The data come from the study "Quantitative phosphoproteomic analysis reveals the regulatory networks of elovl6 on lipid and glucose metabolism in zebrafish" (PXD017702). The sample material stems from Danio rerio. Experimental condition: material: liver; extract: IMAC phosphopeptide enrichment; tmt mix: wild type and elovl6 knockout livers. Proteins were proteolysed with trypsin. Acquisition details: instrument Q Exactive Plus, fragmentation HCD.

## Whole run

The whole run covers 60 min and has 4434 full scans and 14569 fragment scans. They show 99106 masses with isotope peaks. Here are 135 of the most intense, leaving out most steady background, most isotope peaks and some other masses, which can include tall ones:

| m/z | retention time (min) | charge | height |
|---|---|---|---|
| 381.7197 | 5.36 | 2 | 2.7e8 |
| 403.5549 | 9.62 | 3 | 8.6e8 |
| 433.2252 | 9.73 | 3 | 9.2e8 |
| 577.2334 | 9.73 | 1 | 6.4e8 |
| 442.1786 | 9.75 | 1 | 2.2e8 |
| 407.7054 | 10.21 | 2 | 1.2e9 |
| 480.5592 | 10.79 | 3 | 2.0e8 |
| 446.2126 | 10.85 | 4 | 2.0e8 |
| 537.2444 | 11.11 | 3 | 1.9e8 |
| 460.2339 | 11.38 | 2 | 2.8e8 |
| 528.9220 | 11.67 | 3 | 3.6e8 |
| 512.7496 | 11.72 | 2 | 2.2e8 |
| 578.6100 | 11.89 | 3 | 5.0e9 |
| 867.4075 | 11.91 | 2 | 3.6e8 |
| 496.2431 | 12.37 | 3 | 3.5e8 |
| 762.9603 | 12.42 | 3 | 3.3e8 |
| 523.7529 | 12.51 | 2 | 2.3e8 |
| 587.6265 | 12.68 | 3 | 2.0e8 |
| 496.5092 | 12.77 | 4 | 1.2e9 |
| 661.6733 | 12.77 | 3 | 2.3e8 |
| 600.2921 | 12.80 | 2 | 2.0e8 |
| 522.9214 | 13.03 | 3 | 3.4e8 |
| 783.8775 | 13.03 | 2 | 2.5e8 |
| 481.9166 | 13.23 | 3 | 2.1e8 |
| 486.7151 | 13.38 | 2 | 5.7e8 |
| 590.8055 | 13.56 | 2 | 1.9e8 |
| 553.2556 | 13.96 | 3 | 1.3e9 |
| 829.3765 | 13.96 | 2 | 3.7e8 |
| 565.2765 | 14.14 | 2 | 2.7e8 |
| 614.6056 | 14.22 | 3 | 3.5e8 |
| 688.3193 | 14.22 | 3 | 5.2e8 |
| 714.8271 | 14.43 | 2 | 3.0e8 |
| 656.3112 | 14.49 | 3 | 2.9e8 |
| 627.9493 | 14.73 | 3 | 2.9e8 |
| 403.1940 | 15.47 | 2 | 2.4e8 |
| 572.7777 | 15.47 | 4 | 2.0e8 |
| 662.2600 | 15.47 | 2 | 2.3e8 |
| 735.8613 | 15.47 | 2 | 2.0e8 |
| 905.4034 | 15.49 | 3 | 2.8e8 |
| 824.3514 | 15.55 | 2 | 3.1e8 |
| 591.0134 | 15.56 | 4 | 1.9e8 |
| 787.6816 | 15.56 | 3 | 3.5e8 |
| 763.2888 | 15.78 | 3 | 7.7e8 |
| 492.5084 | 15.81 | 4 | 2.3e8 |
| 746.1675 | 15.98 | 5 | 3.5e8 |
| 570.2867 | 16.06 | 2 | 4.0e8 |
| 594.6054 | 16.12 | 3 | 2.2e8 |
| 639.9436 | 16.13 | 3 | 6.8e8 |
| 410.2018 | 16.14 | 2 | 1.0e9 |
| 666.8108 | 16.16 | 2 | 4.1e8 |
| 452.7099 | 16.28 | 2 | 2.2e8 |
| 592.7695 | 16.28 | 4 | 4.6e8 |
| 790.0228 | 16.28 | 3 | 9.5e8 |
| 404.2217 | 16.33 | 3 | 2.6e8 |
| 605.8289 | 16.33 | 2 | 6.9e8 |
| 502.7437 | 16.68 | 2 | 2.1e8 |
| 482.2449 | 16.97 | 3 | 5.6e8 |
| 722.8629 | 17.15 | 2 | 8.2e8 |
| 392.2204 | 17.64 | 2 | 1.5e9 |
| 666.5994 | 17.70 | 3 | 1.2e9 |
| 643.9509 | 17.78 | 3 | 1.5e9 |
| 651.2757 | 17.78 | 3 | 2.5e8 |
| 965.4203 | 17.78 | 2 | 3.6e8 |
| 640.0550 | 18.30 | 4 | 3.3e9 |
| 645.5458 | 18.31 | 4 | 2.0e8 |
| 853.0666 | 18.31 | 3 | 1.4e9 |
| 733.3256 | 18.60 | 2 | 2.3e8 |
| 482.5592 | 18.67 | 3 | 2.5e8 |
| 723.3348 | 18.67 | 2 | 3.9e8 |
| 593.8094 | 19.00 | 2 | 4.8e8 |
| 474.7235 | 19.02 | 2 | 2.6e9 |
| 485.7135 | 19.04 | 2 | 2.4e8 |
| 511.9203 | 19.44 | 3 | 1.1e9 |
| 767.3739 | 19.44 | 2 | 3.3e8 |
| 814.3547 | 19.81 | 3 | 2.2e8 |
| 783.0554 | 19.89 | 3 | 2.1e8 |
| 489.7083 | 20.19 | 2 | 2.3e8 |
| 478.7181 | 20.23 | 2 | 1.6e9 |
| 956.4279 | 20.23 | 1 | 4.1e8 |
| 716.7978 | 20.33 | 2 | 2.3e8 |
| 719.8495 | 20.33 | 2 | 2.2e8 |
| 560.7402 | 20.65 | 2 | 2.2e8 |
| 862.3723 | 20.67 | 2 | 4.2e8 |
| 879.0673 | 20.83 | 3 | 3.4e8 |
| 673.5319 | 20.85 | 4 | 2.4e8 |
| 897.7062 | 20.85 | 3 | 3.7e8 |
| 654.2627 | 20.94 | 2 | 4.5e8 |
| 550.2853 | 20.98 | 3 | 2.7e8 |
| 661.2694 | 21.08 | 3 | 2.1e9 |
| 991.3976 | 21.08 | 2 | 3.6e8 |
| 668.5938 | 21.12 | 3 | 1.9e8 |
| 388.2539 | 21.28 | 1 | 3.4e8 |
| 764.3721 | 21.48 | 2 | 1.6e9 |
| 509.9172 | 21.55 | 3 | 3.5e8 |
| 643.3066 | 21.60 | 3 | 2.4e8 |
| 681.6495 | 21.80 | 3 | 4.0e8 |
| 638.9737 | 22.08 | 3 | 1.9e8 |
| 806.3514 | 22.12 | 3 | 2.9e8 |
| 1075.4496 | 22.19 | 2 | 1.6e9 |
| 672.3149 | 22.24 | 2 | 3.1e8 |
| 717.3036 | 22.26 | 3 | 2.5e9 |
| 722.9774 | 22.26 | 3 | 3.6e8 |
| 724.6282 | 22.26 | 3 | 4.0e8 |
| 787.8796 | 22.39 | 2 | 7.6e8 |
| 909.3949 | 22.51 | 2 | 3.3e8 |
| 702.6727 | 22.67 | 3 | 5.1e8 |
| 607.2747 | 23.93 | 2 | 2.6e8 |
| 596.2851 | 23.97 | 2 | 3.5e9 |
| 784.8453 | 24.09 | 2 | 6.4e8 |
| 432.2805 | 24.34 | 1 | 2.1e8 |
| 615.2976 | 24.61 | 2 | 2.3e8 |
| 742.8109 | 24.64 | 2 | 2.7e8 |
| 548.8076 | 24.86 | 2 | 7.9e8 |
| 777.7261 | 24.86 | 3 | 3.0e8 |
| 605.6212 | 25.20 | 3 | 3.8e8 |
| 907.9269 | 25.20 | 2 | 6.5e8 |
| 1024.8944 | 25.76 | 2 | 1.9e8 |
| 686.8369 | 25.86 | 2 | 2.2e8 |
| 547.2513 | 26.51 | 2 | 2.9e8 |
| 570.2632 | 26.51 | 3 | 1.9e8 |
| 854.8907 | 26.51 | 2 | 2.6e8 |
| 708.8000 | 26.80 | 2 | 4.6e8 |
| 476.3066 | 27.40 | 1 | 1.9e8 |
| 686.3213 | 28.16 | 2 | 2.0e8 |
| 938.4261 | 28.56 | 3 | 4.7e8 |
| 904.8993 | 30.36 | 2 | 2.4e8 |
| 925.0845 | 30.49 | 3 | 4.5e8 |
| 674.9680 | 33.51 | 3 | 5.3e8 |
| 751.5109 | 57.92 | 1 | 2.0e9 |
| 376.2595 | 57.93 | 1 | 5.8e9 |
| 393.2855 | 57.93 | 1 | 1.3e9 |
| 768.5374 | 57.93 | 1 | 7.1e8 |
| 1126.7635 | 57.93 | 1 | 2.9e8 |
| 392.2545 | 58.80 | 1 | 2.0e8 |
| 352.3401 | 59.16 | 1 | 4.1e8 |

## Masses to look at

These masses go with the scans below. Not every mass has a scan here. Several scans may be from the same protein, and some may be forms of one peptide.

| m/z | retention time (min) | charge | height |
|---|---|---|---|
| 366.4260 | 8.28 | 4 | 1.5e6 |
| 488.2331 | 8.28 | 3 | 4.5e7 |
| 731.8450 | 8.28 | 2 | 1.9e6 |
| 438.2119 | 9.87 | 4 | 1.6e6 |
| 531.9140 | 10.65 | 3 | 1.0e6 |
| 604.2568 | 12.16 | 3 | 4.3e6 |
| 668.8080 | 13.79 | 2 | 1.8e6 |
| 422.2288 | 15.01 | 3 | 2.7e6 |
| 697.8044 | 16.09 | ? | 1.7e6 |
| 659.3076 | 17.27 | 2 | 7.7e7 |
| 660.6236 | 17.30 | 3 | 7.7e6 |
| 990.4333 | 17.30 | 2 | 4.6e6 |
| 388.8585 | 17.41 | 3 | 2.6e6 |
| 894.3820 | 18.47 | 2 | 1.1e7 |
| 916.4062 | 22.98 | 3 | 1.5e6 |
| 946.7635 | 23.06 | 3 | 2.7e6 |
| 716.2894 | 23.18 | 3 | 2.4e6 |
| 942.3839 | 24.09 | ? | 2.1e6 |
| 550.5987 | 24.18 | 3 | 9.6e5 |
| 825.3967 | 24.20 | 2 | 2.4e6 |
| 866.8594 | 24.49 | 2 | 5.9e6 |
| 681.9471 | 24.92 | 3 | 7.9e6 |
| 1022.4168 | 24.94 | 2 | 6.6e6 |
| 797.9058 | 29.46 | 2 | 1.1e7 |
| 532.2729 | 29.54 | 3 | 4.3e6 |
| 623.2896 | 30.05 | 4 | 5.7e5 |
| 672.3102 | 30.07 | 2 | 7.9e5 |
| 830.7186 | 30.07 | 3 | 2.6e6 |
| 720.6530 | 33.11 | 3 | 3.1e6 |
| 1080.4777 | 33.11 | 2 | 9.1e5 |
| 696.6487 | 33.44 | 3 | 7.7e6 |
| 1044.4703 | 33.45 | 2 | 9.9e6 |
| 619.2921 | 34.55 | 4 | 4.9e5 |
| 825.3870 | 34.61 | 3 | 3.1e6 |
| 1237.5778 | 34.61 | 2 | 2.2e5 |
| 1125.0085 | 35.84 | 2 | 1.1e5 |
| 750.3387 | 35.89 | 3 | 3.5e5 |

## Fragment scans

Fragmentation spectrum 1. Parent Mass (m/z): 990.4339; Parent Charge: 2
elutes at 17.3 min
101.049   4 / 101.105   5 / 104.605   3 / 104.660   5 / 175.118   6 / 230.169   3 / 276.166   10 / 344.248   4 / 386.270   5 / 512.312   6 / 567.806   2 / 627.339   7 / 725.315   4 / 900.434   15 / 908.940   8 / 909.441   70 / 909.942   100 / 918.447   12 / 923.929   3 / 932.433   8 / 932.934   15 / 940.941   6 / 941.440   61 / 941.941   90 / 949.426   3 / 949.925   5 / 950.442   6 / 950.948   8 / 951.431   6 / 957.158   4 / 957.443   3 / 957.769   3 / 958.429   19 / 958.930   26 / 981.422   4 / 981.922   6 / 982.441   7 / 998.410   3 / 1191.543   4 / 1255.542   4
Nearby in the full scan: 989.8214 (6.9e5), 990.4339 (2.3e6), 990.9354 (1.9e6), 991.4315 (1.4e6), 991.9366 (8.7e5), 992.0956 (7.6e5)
Shortlist:
1. (tmt)-RGS(ph)DASDTSELM(ox)ETR [0.90]
Ions assigned: y_1 175.118; y_2 276.166; y_8 982.441; y_11 1255.542; b_1 386.270; b_4 725.315; b_7 998.410; y_8-64 918.447; y_11-64 1191.543; b_3-98 512.312; b_4-98 627.339; b_7-98 900.434; precursor-98(2+) 941.440; precursor-64(2+) 958.429; precursor-18(2+) 981.422; precursor-17(2+) 981.922; tag ion 230.169; precursor-98(2+) 13C 941.941; precursor-64(2+) 13C 958.930

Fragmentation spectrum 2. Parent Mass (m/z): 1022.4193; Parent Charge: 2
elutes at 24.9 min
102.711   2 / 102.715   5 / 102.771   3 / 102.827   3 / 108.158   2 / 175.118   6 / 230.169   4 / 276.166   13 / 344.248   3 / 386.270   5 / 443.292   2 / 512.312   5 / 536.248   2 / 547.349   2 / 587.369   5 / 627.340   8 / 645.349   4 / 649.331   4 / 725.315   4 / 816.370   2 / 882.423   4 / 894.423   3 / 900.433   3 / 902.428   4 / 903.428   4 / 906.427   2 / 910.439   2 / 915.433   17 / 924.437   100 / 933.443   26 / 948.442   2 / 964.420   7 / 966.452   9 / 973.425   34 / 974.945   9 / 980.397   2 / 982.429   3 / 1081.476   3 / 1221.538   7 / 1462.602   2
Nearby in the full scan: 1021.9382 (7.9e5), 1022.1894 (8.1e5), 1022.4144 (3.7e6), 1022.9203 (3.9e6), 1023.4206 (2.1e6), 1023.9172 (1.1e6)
Compared with scan 1, this peptide measures about 63.97 Da heavier. Shared peaks include that scan's b_1, b_4, y_1 and y_2.
Shortlist:
1. (tmt)-RGS(ph)DAS(ph)DTSELMETR [0.95]
Ions assigned: y_1 175.118; y_2 276.166; y_4 536.248; y_5 649.331; y_8 966.452; y_9 1081.476; b_1 386.270; b_2 443.292; b_4 725.315; y_8-18 948.442; y_11-98 1221.538; b_3-98 512.312; b_4-98 627.340; b_7-98 980.397; precursor-98(2+) 973.425; tag ion 230.169

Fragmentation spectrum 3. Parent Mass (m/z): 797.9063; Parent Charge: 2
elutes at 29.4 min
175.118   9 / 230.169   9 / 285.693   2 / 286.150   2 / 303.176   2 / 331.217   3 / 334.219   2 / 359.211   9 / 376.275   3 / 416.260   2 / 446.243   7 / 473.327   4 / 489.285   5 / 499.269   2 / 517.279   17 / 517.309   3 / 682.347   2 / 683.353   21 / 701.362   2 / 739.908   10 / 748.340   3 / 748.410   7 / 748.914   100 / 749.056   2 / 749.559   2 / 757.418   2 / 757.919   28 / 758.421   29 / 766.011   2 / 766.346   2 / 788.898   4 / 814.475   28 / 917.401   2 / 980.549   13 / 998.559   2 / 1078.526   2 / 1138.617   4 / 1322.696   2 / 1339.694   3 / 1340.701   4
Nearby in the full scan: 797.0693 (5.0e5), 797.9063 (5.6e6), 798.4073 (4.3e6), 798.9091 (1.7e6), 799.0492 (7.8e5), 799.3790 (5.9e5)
Shortlist:
1. (tmt)-ESAPS(ph)PSITLQR [0.95]
Ions assigned: y_1 175.118; y_2 303.176; y_3 416.260; y_4 517.309; y_7 814.475; y_9 1078.526; b_1 359.211; b_2 446.243; b_3 517.279; y_2-17 286.150; y_9-98 980.549; y_11-98 1138.617; b_3-18 499.269; b_5-98 683.353; a_1 331.217; a_3 489.285; precursor-98(2+) 748.914; precursor-18(2+) 788.898; tag ion 230.169

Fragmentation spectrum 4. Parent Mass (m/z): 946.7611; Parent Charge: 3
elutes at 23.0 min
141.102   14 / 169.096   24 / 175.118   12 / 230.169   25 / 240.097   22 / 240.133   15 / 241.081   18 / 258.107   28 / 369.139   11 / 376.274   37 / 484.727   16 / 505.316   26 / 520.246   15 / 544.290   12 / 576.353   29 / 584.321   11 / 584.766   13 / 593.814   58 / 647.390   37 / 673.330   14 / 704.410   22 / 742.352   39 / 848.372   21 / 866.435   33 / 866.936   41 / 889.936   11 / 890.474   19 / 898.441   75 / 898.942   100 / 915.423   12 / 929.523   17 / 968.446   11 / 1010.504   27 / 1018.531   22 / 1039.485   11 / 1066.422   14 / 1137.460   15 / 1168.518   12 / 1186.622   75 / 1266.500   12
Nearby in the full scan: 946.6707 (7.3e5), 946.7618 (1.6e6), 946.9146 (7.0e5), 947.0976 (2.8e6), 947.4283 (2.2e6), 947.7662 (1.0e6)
Shortlist:
1. (tmt)-DAQES(ph)PEAEEQEPAAGGEQAEK(tmt) [0.99]
Ions assigned: y_1 376.274; y_2 505.316; y_3 576.353; y_4 704.410; y_6 890.474; y_8 1018.531; y_10 1186.622; y_10(2+) 593.814; b_3 544.290; b_4 673.330; b_7 1066.422; b_8 1137.460; b_9 1266.500; b_5-98 742.352; b_7-98 968.446; b_8-98 1039.485; b_9-98 1168.518; int PA-28 141.102; int PA 169.096; int QE-18 240.097; int PAA 240.133; int QE 258.107; tag ion 230.169

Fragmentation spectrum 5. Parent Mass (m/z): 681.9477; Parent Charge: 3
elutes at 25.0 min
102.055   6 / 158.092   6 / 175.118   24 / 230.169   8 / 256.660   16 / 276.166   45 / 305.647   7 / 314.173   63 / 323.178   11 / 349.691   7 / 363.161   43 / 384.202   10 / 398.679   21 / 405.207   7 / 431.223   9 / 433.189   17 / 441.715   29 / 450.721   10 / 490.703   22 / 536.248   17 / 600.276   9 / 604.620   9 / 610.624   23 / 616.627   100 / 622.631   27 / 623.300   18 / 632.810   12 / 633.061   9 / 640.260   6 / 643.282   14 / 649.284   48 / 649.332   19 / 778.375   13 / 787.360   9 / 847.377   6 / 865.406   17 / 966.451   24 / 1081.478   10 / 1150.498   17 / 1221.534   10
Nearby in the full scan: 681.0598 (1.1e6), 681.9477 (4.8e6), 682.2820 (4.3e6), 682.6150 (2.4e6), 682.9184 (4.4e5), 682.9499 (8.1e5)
Same neutral mass as scan 2, in a different charge state and at about the same time. Shared peaks include scan 2's y_1, y_2, y_4, y_5, y_8 and y_9.
Shortlist:
1. (tmt)-RGS(ph)DAS(ph)DTSELMETR [0.99]
Ions assigned: y_1 175.118; y_2 276.166; y_3 405.207; y_4 536.248; y_5 649.332; y_6 778.375; y_7 865.406; y_8 966.451; y_9 1081.478; b_3(2+) 305.647; b_4(2+) 363.161; b_5(2+) 398.679; y_1-17 158.092; y_10-98 1150.498; y_11-98 1221.534; b_3-98(2+) 256.660; b_4-98(2+) 314.173; b_5-98(2+) 349.691; b_6-98(2+) 433.189; b_7-98(2+) 490.703; precursor-98(3+) 649.284; immonium E 102.055; tag ion 230.169

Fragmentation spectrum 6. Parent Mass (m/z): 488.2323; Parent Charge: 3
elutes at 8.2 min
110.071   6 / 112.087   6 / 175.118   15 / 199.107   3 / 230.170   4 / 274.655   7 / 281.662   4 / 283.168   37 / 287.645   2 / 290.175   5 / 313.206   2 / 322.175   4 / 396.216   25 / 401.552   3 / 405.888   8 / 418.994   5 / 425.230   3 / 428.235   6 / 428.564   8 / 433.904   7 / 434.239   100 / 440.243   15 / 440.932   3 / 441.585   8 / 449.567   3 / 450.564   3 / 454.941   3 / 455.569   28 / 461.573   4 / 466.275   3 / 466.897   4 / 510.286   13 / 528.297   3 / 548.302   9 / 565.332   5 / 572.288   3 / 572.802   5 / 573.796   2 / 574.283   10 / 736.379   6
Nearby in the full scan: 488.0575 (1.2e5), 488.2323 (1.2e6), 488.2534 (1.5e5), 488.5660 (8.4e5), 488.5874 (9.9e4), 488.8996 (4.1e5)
Shortlist:
1. (tmt)-M(ox)QS(ph)PEPHRR [0.90]
Ions assigned: y_1 175.118; y_4 565.332; y_4(2+) 283.168; y_6(2+) 396.216; y_4-17 548.302; y_4-17(2+) 274.655; b_3-98 574.283; precursor-98(3+) 455.569; precursor-64(3+) 466.897; immonium H 110.071; immonium R-17 112.087; tag ion 230.170

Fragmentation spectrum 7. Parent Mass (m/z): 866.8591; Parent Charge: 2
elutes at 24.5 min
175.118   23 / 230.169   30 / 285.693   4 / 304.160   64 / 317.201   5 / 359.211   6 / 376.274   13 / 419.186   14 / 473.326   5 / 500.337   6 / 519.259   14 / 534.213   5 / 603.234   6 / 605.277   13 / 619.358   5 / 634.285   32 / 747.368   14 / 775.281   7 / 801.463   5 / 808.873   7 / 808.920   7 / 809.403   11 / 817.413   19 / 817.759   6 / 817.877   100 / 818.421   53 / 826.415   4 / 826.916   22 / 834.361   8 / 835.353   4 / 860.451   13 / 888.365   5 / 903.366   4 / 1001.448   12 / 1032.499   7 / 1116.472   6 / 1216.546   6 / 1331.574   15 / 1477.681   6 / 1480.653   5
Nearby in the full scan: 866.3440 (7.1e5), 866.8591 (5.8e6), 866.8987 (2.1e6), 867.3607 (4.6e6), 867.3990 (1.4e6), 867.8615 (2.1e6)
Shortlist:
1. (tmt)-SSDDIIGDS(ph)DDER [0.99]
Ions assigned: y_1 175.118; y_2 304.160; y_3 419.186; y_4 534.213; b_1 317.201; b_3 519.259; b_4 634.285; b_5 747.368; b_6 860.451; b_8 1032.499; y_5-98 603.234; y_7-98 775.281; y_8-98 888.365; y_9-98 1001.448; y_10-98 1116.472; b_10-98 1216.546; b_11-98 1331.574; tag ion 230.169

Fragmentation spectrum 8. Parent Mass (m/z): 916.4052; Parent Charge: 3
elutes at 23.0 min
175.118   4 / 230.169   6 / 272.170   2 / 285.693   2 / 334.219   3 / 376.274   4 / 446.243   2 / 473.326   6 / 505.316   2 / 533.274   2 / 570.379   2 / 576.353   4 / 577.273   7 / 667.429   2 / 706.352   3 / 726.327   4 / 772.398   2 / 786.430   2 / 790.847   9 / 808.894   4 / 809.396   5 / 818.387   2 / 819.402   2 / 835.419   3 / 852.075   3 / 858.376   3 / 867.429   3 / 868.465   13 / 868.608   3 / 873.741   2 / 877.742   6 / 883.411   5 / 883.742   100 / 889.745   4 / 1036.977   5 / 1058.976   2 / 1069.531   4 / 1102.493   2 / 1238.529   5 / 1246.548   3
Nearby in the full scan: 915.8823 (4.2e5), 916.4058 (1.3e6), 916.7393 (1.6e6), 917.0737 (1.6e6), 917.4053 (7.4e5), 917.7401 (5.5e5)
Shortlist:
1. (tmt)-SESPAALS(ph)DEGRPSSSSSEPSMSR [0.90]
Ions assigned: y_1 175.118; y_5 577.273; y_12 1238.529; y_14(2+) 726.327; y_15(2+) 790.847; b_2 446.243; b_3 533.274; b_6 772.398; y_21-98(2+) 1058.976; y_22-98(2+) 1102.493; b_9-98 1069.531; b_12-98(2+) 706.352; b_19-98(2+) 1036.977; precursor-98(3+) 883.742; tag ion 230.169

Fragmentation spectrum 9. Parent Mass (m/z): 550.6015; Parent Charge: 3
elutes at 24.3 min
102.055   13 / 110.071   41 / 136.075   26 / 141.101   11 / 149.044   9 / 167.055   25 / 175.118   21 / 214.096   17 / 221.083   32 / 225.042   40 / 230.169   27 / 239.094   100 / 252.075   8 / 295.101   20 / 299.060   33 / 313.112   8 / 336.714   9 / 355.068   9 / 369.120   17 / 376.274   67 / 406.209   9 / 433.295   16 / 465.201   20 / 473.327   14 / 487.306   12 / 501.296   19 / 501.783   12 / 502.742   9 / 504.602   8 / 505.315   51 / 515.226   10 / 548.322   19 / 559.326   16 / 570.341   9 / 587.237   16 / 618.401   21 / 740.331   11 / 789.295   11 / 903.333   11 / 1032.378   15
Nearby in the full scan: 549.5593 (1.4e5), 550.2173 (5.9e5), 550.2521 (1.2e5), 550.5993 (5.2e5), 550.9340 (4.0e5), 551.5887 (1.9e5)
Shortlist:
1. (tmt)-NY(ph)SDNELEK(tmt) [0.99]
Ions assigned: y_1 376.274; y_2 505.315; y_3 618.401; b_2 587.237; b_4 789.295; b_5 903.333; b_6 1032.378; y_2-18 487.306; immonium E 102.055; immonium Y 136.075; tag ion 230.169

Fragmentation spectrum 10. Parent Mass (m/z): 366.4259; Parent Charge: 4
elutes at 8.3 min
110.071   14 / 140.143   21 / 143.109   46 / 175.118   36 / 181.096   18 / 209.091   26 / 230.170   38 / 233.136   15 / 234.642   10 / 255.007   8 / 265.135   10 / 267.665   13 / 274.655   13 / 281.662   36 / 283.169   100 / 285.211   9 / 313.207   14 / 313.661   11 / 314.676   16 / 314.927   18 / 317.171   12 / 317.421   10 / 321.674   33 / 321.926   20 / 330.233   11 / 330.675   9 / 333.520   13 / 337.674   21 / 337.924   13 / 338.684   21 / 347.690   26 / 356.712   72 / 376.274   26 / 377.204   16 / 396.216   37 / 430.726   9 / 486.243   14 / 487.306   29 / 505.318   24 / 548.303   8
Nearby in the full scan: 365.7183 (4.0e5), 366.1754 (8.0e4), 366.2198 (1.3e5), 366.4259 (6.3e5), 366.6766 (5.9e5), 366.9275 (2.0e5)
The same neutral mass as scan 6, in a different charge state and at about the same time. The peaks in common include that scan's y_1, y_4(2+) and y_6(2+).
Shortlist:
1. (tmt)-M(ox)QS(ph)PEPHRR [0.99]
Ions assigned: y_1 175.118; y_3(2+) 234.642; y_4(2+) 283.169; y_5(2+) 347.690; y_6(2+) 396.216; b_1 377.204; y_2-18 313.207; y_4-17 548.303; y_4-17(2+) 274.655; y_5-18(2+) 338.684; y_7-98(2+) 430.726; immonium H 110.071; tag ion 230.170

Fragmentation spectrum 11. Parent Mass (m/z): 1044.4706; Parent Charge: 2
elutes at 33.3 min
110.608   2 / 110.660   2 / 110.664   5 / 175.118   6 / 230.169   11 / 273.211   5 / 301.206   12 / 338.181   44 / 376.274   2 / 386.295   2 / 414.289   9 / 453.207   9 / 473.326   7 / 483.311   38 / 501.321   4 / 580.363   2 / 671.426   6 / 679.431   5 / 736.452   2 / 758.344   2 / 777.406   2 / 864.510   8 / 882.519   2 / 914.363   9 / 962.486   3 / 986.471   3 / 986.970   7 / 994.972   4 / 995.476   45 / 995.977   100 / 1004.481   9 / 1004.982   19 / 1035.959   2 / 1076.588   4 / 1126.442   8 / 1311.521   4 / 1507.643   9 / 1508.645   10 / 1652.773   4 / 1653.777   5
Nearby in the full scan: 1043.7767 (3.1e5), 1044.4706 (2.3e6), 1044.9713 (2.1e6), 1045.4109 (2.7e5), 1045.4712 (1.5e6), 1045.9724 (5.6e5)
Shortlist:
1. (tmt)-ALS(ph)PVGQPDC(cam)SVDDYR [0.99]
Ions assigned: y_1 175.118; y_2 338.181; y_3 453.207; y_7 914.363; y_9 1126.442; y_11 1311.521; y_13 1507.643; b_1 301.206; b_2 414.289; b_5 777.406; b_7 962.486; b_3-98 483.311; b_4-98 580.363; b_5-98 679.431; b_6-98 736.452; b_7-98 864.510; b_9-98 1076.588; b_14-98 1652.773; a_1 273.211; a_2 386.295; precursor-98(2+) 995.476; precursor-17(2+) 1035.959; tag ion 230.169; precursor-98(2+) 13C 995.977; y_13 13C 1508.645; b_14-98 13C 1653.777

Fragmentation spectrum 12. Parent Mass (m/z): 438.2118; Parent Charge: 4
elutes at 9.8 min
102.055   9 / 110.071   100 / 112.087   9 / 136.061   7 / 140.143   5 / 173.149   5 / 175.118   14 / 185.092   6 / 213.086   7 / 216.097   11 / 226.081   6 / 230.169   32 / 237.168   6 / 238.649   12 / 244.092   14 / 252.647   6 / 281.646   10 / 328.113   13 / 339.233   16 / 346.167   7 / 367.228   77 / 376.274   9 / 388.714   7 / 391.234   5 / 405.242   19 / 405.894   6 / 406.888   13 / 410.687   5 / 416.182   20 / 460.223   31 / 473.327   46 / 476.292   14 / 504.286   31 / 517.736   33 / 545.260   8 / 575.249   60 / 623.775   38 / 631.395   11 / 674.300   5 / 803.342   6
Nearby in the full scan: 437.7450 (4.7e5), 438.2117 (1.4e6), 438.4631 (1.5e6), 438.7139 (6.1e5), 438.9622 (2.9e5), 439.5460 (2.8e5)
Shortlist:
1. (tmt)-HHPDDVEEAC(cam)RR [0.99]
Ions assigned: y_1 175.118; y_4(2+) 281.646; y_5(2+) 346.167; y_6(2+) 410.687; y_7(2+) 460.223; y_8(2+) 517.736; y_9(2+) 575.249; y_10(2+) 623.775; y_10(3+) 416.182; b_1 367.228; b_2 504.286; b_2(2+) 252.647; y_4-17 545.260; y_5-17 674.300; y_6-17 803.342; a_1 339.233; a_2 476.292; int PD-28 185.092; int PD 213.086; int PDD 328.113; immonium E 102.055; immonium H 110.071; immonium R-17 112.087; tag ion 230.169

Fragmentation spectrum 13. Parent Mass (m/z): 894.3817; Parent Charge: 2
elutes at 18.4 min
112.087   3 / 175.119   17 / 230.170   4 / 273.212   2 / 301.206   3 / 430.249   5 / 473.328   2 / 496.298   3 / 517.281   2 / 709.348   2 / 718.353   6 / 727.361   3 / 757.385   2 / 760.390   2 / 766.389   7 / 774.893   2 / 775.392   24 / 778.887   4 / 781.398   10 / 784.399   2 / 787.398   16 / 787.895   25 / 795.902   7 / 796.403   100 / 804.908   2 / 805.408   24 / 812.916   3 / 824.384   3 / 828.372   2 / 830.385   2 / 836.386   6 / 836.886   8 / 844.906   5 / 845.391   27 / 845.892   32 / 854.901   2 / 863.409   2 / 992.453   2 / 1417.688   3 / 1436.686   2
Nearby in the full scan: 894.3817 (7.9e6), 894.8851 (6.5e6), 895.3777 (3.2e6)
Shortlist:
1. (tmt)-AESGYGS(ph)ESS(ph)LRR [0.40]
2. (tmt)-AESGYGS(ph)ES(ph)SLRR [0.35]
3. (tmt)-AESGYGSES(ph)S(ph)LRR [0.20]
These differ only in where the modification sits.
Ions assigned, taking the likeliest candidate: y_1 175.119; b_1 301.206; b_2 430.249; b_3 517.281; b_7-98 863.409; b_8-98 992.453; a_1 273.212; precursor-98(2+) 845.391; immonium R-17 112.087; tag ion 230.170; precursor-98(2+) 13C 845.892

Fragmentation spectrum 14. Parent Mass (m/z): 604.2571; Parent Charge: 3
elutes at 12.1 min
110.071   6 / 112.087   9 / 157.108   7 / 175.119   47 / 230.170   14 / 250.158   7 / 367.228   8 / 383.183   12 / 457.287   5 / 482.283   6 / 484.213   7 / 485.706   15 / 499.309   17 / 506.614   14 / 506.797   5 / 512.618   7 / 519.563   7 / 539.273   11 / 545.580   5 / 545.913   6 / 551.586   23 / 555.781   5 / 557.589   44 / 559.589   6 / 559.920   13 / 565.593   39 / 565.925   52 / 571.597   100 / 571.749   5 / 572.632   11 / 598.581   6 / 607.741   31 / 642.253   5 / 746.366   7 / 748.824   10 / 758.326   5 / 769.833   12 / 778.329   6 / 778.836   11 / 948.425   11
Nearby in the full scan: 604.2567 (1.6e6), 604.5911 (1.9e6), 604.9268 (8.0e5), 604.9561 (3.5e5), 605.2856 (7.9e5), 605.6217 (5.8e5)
Shortlist: unknown

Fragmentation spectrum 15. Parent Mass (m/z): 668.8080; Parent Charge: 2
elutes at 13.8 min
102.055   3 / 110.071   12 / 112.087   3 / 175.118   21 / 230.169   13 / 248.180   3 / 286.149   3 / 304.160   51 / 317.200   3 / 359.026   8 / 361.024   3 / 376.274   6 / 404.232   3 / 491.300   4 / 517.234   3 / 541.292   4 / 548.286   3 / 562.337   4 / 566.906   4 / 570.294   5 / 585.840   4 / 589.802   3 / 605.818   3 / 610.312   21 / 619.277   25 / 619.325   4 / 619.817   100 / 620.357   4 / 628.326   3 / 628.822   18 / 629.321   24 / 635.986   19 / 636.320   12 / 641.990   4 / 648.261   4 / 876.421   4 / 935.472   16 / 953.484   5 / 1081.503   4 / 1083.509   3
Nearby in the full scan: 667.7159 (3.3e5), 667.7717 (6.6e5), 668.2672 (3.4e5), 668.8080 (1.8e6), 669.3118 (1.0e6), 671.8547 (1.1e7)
Shortlist:
1. (tmt)-SSHS(ph)PLDER [0.80]
Ions assigned: y_1 175.118; y_2 304.160; y_5 629.321; b_1 317.200; b_2 404.232; b_3 541.292; b_7(2+) 517.234; y_2-18 286.149; b_4-98 610.312; b_7-98 935.472; precursor-98(2+) 619.817; immonium E 102.055; immonium H 110.071; immonium R-17 112.087; tag ion 230.169

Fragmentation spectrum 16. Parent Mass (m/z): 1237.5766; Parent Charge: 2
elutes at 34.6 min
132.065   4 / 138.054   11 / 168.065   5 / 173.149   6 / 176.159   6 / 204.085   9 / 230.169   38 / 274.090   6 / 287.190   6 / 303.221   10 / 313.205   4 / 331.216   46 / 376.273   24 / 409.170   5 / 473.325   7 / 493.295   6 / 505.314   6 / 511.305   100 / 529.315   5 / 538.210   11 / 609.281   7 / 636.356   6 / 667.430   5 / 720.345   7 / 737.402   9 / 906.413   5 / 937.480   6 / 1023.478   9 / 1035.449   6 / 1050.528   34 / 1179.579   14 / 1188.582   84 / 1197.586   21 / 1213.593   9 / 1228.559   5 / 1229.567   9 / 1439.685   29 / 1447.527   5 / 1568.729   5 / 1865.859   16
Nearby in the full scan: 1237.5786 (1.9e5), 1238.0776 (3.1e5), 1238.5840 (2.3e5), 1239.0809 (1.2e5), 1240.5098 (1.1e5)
Shortlist:
1. (tmt)-TPT(ph)PAEEPEYPSETMEK(tmt) [0.99]
Ions assigned: y_1 376.273; y_2 505.314; y_3 636.356; y_4 737.402; y_7 1050.528; y_8 1213.593; y_10 1439.685; y_10(2+) 720.345; y_11 1568.729; y_14 1865.859; b_1 331.216; b_3 609.281; b_6 906.413; b_7 1035.449; y_16-98(2+) 1023.478; b_3-98 511.305; b_7-98 937.480; a_1 303.221; precursor-98(2+) 1188.582; precursor-18(2+) 1228.559; tag ion 230.169

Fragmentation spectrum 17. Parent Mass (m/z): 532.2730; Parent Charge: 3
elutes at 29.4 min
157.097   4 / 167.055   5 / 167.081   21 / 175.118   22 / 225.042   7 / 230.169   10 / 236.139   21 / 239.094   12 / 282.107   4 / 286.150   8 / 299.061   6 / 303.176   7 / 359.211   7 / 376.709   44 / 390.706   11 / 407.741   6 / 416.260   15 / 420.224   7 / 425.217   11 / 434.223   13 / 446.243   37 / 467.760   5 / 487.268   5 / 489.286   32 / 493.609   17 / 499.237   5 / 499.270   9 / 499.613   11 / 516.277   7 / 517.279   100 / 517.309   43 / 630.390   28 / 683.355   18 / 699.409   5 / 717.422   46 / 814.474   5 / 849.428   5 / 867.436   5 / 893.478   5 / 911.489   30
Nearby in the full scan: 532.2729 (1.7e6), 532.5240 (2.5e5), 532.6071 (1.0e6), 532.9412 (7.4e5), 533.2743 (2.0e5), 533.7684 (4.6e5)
The same neutral mass as scan 3, at another charge and at about the same time. Shared peaks include that scan's b_1, b_2, b_3, y_1, y_2, y_3, y_4 and y_7.
Shortlist:
1. (tmt)-ESAPS(ph)PSITLQR [0.99]
Ions assigned: y_1 175.118; y_2 303.176; y_3 416.260; y_4 517.309; y_5 630.390; y_6 717.422; y_7 814.474; y_7(2+) 407.741; b_1 359.211; b_2 446.243; b_3 517.279; y_2-17 286.150; y_6-18 699.409; b_3-18 499.270; b_5-98 683.355; b_7-98 867.436; a_3 489.286; precursor-98(3+) 499.613; tag ion 230.169

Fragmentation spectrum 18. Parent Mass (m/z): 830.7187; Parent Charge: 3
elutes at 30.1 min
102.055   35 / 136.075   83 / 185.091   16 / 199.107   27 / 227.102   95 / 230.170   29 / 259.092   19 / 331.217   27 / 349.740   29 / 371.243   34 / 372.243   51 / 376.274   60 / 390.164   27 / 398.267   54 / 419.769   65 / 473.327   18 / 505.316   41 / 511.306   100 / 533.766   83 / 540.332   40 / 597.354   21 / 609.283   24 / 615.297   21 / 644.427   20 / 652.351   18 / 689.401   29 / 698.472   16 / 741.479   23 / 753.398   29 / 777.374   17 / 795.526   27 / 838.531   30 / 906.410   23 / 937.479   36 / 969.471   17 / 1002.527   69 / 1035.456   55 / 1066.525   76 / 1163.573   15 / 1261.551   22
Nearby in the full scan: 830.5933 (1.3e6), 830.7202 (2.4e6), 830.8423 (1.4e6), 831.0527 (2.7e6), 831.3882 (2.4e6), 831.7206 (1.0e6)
Relative to scan 16, the neutral mass is about 16.00 Da heavier. Shared peaks include that scan's b_1, b_3, b_6, b_7, y_1 and y_2. Shifted by that mass: that scan's y_3 to 652.351, y_4 to 753.398, y_7 to 1066.525.
Shortlist:
1. (tmt)-TPT(ph)PAEEPEYPSETM(ox)EK(tmt) [0.98]
Ions assigned: y_1 376.274; y_2 505.316; y_3 652.351; y_4 753.398; y_6 969.471; y_7 1066.525; y_7(2+) 533.766; y_8(2+) 615.297; b_1 331.217; b_3 609.283; b_5 777.374; b_6 906.410; b_7 1035.456; b_9 1261.551; y_4-64 689.401; y_7-64 1002.527; b_3-98 511.306; b_7-98 937.479; b_9-98 1163.573; int PS 185.091; int EP-28 199.107; int EP 227.102; int EE 259.092; int PEY 390.164; immonium E 102.055; immonium Y 136.075; tag ion 230.170

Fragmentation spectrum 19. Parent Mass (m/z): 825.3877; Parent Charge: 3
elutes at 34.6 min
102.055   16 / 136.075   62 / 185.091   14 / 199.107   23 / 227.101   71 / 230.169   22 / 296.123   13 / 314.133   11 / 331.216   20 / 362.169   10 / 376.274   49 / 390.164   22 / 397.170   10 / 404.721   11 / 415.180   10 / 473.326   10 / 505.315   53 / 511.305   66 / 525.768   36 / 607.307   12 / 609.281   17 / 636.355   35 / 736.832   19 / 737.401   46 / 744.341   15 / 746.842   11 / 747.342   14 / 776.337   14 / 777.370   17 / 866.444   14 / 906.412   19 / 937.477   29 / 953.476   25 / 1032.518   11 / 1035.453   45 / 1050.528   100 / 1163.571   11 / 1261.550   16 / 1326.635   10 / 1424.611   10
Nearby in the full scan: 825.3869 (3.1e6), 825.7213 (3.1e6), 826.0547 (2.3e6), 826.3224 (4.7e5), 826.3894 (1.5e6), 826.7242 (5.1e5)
The same neutral mass as scan 16, in a different charge state and at about the same time. Shared peaks include scan 16's b_3, b_6, b_7, y_1, y_2, y_3, y_4 and y_7.
Shortlist:
1. (tmt)-TPT(ph)PAEEPEYPSETMEK(tmt) [0.98]
Ions assigned: y_1 376.274; y_2 505.315; y_3 636.355; y_4 737.401; y_5 866.444; y_6 953.476; y_7 1050.528; y_7(2+) 525.768; b_1 331.216; b_3 609.281; b_5 777.370; b_6 906.412; b_7 1035.453; b_9 1261.550; b_10 1424.611; y_7-18 1032.518; b_3-98 511.305; b_7-98 937.477; b_9-98 1163.571; b_10-98 1326.635; int PS 185.091; int EP-28 199.107; int EP 227.101; int PSE-18 296.123; int PSE 314.133; int PEY 390.164; int PSET 415.180; immonium E 102.055; immonium Y 136.075; tag ion 230.169

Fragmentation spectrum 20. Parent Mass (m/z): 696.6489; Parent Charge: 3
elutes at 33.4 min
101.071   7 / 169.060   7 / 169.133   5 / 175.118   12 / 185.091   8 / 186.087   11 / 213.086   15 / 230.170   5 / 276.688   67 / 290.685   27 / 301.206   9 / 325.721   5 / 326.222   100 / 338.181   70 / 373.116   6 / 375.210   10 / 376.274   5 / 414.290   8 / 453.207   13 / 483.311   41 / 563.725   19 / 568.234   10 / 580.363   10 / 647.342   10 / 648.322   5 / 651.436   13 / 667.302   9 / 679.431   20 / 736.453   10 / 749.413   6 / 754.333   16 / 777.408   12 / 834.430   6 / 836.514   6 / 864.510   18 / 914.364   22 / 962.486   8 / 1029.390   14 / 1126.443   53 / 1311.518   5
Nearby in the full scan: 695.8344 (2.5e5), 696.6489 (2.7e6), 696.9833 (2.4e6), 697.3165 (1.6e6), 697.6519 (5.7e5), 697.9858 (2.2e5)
Same neutral mass as scan 11, at another charge and at about the same time. Shared peaks include scan 11's b_5, b_7, y_1, y_2, y_3, y_7, y_9 and y_11.
Shortlist:
1. (tmt)-ALS(ph)PVGQPDC(cam)SVDDYR [0.99]
Ions assigned: y_1 175.118; y_2 338.181; y_3 453.207; y_4 568.234; y_5 667.302; y_6 754.333; y_7 914.364; y_8 1029.390; y_9 1126.443; y_9(2+) 563.725; y_11 1311.518; b_1 301.206; b_2 414.290; b_5 777.408; b_6 834.430; b_7 962.486; b_3-98 483.311; b_4-98 580.363; b_5-98 679.431; b_6-98 736.453; b_7-98 864.510; a_5 749.413; int PD-28 185.091; int GQ 186.087; int PD 213.086; int PDC(cam) 373.116; immonium Q 101.071; tag ion 230.170

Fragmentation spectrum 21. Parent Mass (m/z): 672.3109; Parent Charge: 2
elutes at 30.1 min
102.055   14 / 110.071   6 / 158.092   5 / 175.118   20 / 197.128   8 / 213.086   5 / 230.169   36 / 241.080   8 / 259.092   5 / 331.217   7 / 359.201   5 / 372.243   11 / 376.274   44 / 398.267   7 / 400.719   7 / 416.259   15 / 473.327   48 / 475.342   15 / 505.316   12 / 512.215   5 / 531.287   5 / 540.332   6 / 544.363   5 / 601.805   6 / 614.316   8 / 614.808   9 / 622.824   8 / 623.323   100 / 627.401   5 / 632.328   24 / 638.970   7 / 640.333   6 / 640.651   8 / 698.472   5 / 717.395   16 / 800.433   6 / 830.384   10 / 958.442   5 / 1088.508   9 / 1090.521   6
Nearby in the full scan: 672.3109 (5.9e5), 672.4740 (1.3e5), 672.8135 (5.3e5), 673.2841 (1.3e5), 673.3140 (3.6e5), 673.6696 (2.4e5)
Shortlist:
1. (tmt)-TWS(ph)EDQLR [0.75]
Ions assigned: y_1 175.118; y_3 416.259; y_4 531.287; b_1 331.217; y_1-17 158.092; b_5-98 830.384; b_6-98 958.442; precursor-98(2+) 623.323; immonium E 102.055; tag ion 230.169

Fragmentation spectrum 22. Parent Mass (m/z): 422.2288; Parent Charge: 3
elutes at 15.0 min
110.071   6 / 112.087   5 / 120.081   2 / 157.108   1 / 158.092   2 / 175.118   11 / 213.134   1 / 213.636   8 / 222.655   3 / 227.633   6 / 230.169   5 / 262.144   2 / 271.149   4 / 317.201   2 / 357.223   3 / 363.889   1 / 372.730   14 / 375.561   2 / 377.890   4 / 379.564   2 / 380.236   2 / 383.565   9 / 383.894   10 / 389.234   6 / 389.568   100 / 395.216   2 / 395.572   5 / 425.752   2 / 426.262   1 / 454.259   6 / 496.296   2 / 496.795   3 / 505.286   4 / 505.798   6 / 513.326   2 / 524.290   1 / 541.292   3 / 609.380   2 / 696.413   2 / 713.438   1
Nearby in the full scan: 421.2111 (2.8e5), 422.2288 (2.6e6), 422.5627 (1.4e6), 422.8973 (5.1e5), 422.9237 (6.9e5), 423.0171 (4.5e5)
Shortlist:
1. (tmt)-SHSLS(ph)IRR [0.95]
Ions assigned: y_1 175.118; y_3(2+) 222.655; b_1 317.201; b_2 454.259; b_2(2+) 227.633; b_3 541.292; b_3(2+) 271.149; y_1-18 157.108; y_1-17 158.092; y_4-98 513.326; y_6-98 713.438; y_6-98(2+) 357.223; y_7-98(2+) 425.752; b_3-18(2+) 262.144; b_7-98(2+) 496.795; a_2 426.262; precursor-98(3+) 389.568; immonium H 110.071; immonium R-17 112.087; tag ion 230.169

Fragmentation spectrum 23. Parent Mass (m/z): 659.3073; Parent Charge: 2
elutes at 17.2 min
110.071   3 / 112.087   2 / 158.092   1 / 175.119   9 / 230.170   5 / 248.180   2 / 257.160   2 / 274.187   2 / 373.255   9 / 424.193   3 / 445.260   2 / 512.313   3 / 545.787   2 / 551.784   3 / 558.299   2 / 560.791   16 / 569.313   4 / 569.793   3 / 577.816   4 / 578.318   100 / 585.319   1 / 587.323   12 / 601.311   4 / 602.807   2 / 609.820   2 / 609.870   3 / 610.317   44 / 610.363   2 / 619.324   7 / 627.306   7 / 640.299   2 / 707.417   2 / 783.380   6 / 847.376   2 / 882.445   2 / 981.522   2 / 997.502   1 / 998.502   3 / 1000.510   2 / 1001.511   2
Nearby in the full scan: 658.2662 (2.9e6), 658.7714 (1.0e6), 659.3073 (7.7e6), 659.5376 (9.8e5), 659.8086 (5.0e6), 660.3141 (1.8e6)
Shortlist:
1. (tmt)-SGAAS(ph)M(ox)DVVR [0.98]
Ions assigned: y_1 175.119; y_2 274.187; y_3 373.255; b_3 445.260; y_1-17 158.092; y_2-17 257.160; b_5-98 585.319; b_7-98 847.376; precursor-98(2+) 610.317; precursor-64(2+) 627.306; immonium R-17 112.087; tag ion 230.170

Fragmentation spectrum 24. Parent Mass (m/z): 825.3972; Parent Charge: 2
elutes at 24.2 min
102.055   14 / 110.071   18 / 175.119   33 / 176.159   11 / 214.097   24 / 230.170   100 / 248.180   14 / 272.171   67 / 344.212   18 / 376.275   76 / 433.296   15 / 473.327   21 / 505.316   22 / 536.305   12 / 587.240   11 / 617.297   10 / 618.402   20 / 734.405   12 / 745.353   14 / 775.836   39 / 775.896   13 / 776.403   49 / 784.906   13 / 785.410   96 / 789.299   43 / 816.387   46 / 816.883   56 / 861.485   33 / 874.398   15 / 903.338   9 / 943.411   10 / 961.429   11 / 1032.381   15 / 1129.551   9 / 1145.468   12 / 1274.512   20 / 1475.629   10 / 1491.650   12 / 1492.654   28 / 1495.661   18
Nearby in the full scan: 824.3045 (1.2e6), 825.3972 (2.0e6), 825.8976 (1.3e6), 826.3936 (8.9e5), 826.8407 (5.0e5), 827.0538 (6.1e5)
The same neutral mass as scan 9, at another charge and at about the same time. Recurring here: that scan's b_2, b_4, b_5, b_6, y_1, y_2 and y_3.
Shortlist:
1. (tmt)-NY(ph)SDNELEK(tmt) [0.99]
Ions assigned: y_1 376.275; y_2 505.316; y_3 618.402; y_5 861.485; b_1 344.212; b_2 587.240; b_4 789.299; b_5 903.338; b_6 1032.381; b_7 1145.468; b_8 1274.512; precursor-98(2+) 776.403; precursor-18(2+) 816.387; precursor-17(2+) 816.883; immonium E 102.055; tag ion 230.170

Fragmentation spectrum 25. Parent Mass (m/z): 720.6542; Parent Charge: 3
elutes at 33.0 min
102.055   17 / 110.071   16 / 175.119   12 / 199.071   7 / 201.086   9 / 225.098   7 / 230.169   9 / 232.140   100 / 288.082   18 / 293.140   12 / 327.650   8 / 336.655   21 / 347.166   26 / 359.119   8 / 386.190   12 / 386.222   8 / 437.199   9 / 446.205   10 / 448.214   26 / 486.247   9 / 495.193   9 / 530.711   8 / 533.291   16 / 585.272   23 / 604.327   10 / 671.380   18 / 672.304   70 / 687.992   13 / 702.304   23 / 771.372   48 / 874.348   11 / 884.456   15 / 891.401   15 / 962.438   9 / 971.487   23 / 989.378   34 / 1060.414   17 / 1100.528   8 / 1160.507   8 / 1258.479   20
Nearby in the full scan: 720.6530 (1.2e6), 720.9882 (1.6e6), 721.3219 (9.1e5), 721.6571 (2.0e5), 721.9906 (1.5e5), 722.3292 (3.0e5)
Shortlist:
1. (tmt)-SS(ph)FAGDDAESLVSHTN(deam)GR [0.90]
Ions assigned: y_1 175.119; y_2 232.140; y_3 347.166; y_4 448.214; y_5 585.272; y_5(2+) 293.140; y_6 672.304; y_6(2+) 336.655; y_7 771.372; y_7(2+) 386.190; y_8 884.456; y_9 971.487; y_9(2+) 486.247; y_10 1100.528; b_4 702.304; b_6 874.348; b_7 989.378; b_8 1060.414; y_6-18(2+) 327.650; b_2-98 386.222; b_3-98 533.291; b_4-98 604.327; b_7-98 891.401; b_8-98 962.438; b_10-18 1258.479; precursor-98(3+) 687.992; int AE 201.086; int SH 225.098; int GDD 288.082; int AGDD 359.119; immonium E 102.055; immonium H 110.071; tag ion 230.169

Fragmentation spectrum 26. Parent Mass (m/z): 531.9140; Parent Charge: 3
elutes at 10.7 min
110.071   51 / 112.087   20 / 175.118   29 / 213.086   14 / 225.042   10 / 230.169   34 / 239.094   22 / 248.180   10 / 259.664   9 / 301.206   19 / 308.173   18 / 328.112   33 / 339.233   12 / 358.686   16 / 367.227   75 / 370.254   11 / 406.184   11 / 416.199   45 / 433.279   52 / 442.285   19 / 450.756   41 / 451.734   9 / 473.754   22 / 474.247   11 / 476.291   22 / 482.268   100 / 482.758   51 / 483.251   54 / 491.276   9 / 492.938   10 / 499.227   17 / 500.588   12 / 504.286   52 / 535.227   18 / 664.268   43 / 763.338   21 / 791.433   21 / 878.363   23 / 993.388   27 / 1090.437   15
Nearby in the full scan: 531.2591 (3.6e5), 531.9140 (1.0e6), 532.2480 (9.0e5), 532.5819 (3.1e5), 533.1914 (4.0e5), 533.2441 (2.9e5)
Relative to scan 12, this peptide measures about 156.10 Da lighter. The peaks in common include scan 12's b_1, b_2 and y_1.
Shortlist:
1. (tmt)-HHPDDVEEAC(cam)R [0.99]
Ions assigned: y_1 175.118; y_3 406.184; y_4 535.227; y_5 664.268; y_6 763.338; y_7 878.363; y_8 993.388; y_9 1090.437; b_1 367.227; b_2 504.286; b_4(2+) 358.686; b_5(2+) 416.199; a_1 339.233; a_2 476.291; int PD 213.086; int PDD 328.112; immonium H 110.071; immonium R-17 112.087; tag ion 230.169

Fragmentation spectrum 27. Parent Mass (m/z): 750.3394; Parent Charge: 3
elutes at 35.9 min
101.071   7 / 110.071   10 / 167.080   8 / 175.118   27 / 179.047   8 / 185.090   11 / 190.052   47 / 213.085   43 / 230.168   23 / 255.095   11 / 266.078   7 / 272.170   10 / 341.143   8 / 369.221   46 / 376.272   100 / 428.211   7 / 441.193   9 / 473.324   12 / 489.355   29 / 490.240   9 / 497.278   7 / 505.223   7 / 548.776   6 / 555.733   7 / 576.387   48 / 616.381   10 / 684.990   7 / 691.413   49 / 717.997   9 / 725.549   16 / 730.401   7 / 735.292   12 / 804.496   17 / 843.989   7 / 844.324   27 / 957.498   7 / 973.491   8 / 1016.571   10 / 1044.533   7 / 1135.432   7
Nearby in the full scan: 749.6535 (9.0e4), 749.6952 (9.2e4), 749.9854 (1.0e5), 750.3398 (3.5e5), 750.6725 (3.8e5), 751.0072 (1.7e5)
Shortlist:
1. (ac)-M(ox)NGS(ph)LDHPDQPDIDSIK(tmt) [0.90]
Ions assigned: y_1 376.272; y_2 489.355; y_3 576.387; y_4 691.413; y_5 804.496; y_7 1016.571; b_1 190.052; b_10-98 1135.432; int PD-28 185.090; int PD 213.085; int PDQ 341.143; int PDID 441.193; immonium Q 101.071; immonium H 110.071; tag ion 230.168

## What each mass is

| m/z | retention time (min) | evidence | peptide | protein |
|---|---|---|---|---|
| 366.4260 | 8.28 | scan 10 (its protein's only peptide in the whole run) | (tmt)-M(ox)QS(ph)PEPHRR | prpf38a (rests on one peptide) |
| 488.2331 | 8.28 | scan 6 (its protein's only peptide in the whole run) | (tmt)-M(ox)QS(ph)PEPHRR | prpf38a (rests on one peptide) |
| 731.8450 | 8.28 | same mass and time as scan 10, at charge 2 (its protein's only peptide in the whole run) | (tmt)-M(ox)QS(ph)PEPHRR | prpf38a (rests on one peptide) |
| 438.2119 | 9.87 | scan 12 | (tmt)-HHPDDVEEAC(cam)RR | akr1a1a |
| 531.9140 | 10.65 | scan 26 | (tmt)-HHPDDVEEAC(cam)R | akr1a1a |
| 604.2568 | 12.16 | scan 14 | unassigned | - |
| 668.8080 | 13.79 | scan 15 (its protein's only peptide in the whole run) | (tmt)-SSHS(ph)PLDER (uncertain) | irf8, if the peptide is right (rests on one peptide) |
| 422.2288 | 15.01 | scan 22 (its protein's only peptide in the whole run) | (tmt)-SHSLS(ph)IRR | wdr37 (rests on one peptide) |
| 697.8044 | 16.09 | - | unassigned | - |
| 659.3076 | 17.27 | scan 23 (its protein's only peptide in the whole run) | (tmt)-SGAAS(ph)M(ox)DVVR | aldh1l1 (rests on one peptide) |
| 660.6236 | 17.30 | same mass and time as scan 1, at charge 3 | (tmt)-RGS(ph)DASDTSELM(ox)ETR | macf1a |
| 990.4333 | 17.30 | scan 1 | (tmt)-RGS(ph)DASDTSELM(ox)ETR | macf1a |
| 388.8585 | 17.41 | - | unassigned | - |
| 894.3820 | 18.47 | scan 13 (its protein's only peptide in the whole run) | (tmt)-AESGYGS(ph)ESS(ph)LRR (site uncertain) | cert1b (rests on one peptide) |
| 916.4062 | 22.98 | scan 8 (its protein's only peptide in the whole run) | (tmt)-SESPAALS(ph)DEGRPSSSSSEPSMSR | nek4 (rests on one peptide) |
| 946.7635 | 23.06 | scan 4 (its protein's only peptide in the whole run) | (tmt)-DAQES(ph)PEAEEQEPAAGGEQAEK(tmt) | crnkl1 (rests on one peptide) |
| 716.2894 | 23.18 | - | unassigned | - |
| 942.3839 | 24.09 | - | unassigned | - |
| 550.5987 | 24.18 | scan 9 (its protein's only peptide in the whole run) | (tmt)-NY(ph)SDNELEK(tmt) | glud1b (rests on one peptide) |
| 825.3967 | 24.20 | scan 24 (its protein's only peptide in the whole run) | (tmt)-NY(ph)SDNELEK(tmt) | glud1b (rests on one peptide) |
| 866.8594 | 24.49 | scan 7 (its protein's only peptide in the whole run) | (tmt)-SSDDIIGDS(ph)DDER | tinf2 (rests on one peptide) |
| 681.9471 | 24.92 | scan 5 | (tmt)-RGS(ph)DAS(ph)DTSELMETR | macf1a |
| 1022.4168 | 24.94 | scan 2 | (tmt)-RGS(ph)DAS(ph)DTSELMETR | macf1a |
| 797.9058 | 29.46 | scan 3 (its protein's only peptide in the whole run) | (tmt)-ESAPS(ph)PSITLQR | aff4 (rests on one peptide) |
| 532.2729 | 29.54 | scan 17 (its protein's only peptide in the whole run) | (tmt)-ESAPS(ph)PSITLQR | aff4 (rests on one peptide) |
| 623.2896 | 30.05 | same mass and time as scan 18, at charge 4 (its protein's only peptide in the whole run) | (tmt)-TPT(ph)PAEEPEYPSETM(ox)EK(tmt) | stk10 (rests on one peptide) |
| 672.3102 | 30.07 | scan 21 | (tmt)-TWS(ph)EDQLR (uncertain) | celf1 (or a close relative), if the peptide is right |
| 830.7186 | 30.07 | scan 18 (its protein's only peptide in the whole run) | (tmt)-TPT(ph)PAEEPEYPSETM(ox)EK(tmt) | stk10 (rests on one peptide) |
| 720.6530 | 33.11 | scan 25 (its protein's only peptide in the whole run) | (tmt)-SS(ph)FAGDDAESLVSHTN(deam)GR | stk10 (rests on one peptide) |
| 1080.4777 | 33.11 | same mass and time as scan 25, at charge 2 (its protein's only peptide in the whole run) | (tmt)-SS(ph)FAGDDAESLVSHTN(deam)GR | stk10 (rests on one peptide) |
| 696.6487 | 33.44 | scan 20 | (tmt)-ALS(ph)PVGQPDC(cam)SVDDYR | macf1a |
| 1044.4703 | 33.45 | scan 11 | (tmt)-ALS(ph)PVGQPDC(cam)SVDDYR | macf1a |
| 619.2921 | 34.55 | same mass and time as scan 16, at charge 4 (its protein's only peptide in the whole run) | (tmt)-TPT(ph)PAEEPEYPSETMEK(tmt) | stk10 (rests on one peptide) |
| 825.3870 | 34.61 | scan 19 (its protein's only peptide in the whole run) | (tmt)-TPT(ph)PAEEPEYPSETMEK(tmt) | stk10 (rests on one peptide) |
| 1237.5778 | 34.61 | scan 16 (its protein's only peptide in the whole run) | (tmt)-TPT(ph)PAEEPEYPSETMEK(tmt) | stk10 (rests on one peptide) |
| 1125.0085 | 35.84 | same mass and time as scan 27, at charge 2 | (ac)-M(ox)NGS(ph)LDHPDQPDIDSIK(tmt) | celf1 (or a close relative) |
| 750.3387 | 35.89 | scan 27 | (ac)-M(ox)NGS(ph)LDHPDQPDIDSIK(tmt) | celf1 (or a close relative) |

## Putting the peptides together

- Scans 1, 2, 5, 11 and 20: 2 peptides of Microtubule-actin cross-linking factor 1 isoform X1 (macf1a, A0AB32T8N6). These scans cover residues 4940-4955 and 8201-8215 of its 8252 residues.
- Scans 12 and 26: 2 peptides of Aldo-keto reductase family 1 member A1-A (akr1a1a, Q6AZW2). These scans cover residues 85-96 of its 324 residues.
- Scans 16, 18, 19 and 25: 2 peptides of Serine/threonine-protein kinase 10 (stk10, Q7SY52). These scans cover residues 445-461 and 501-518 of its 974 residues.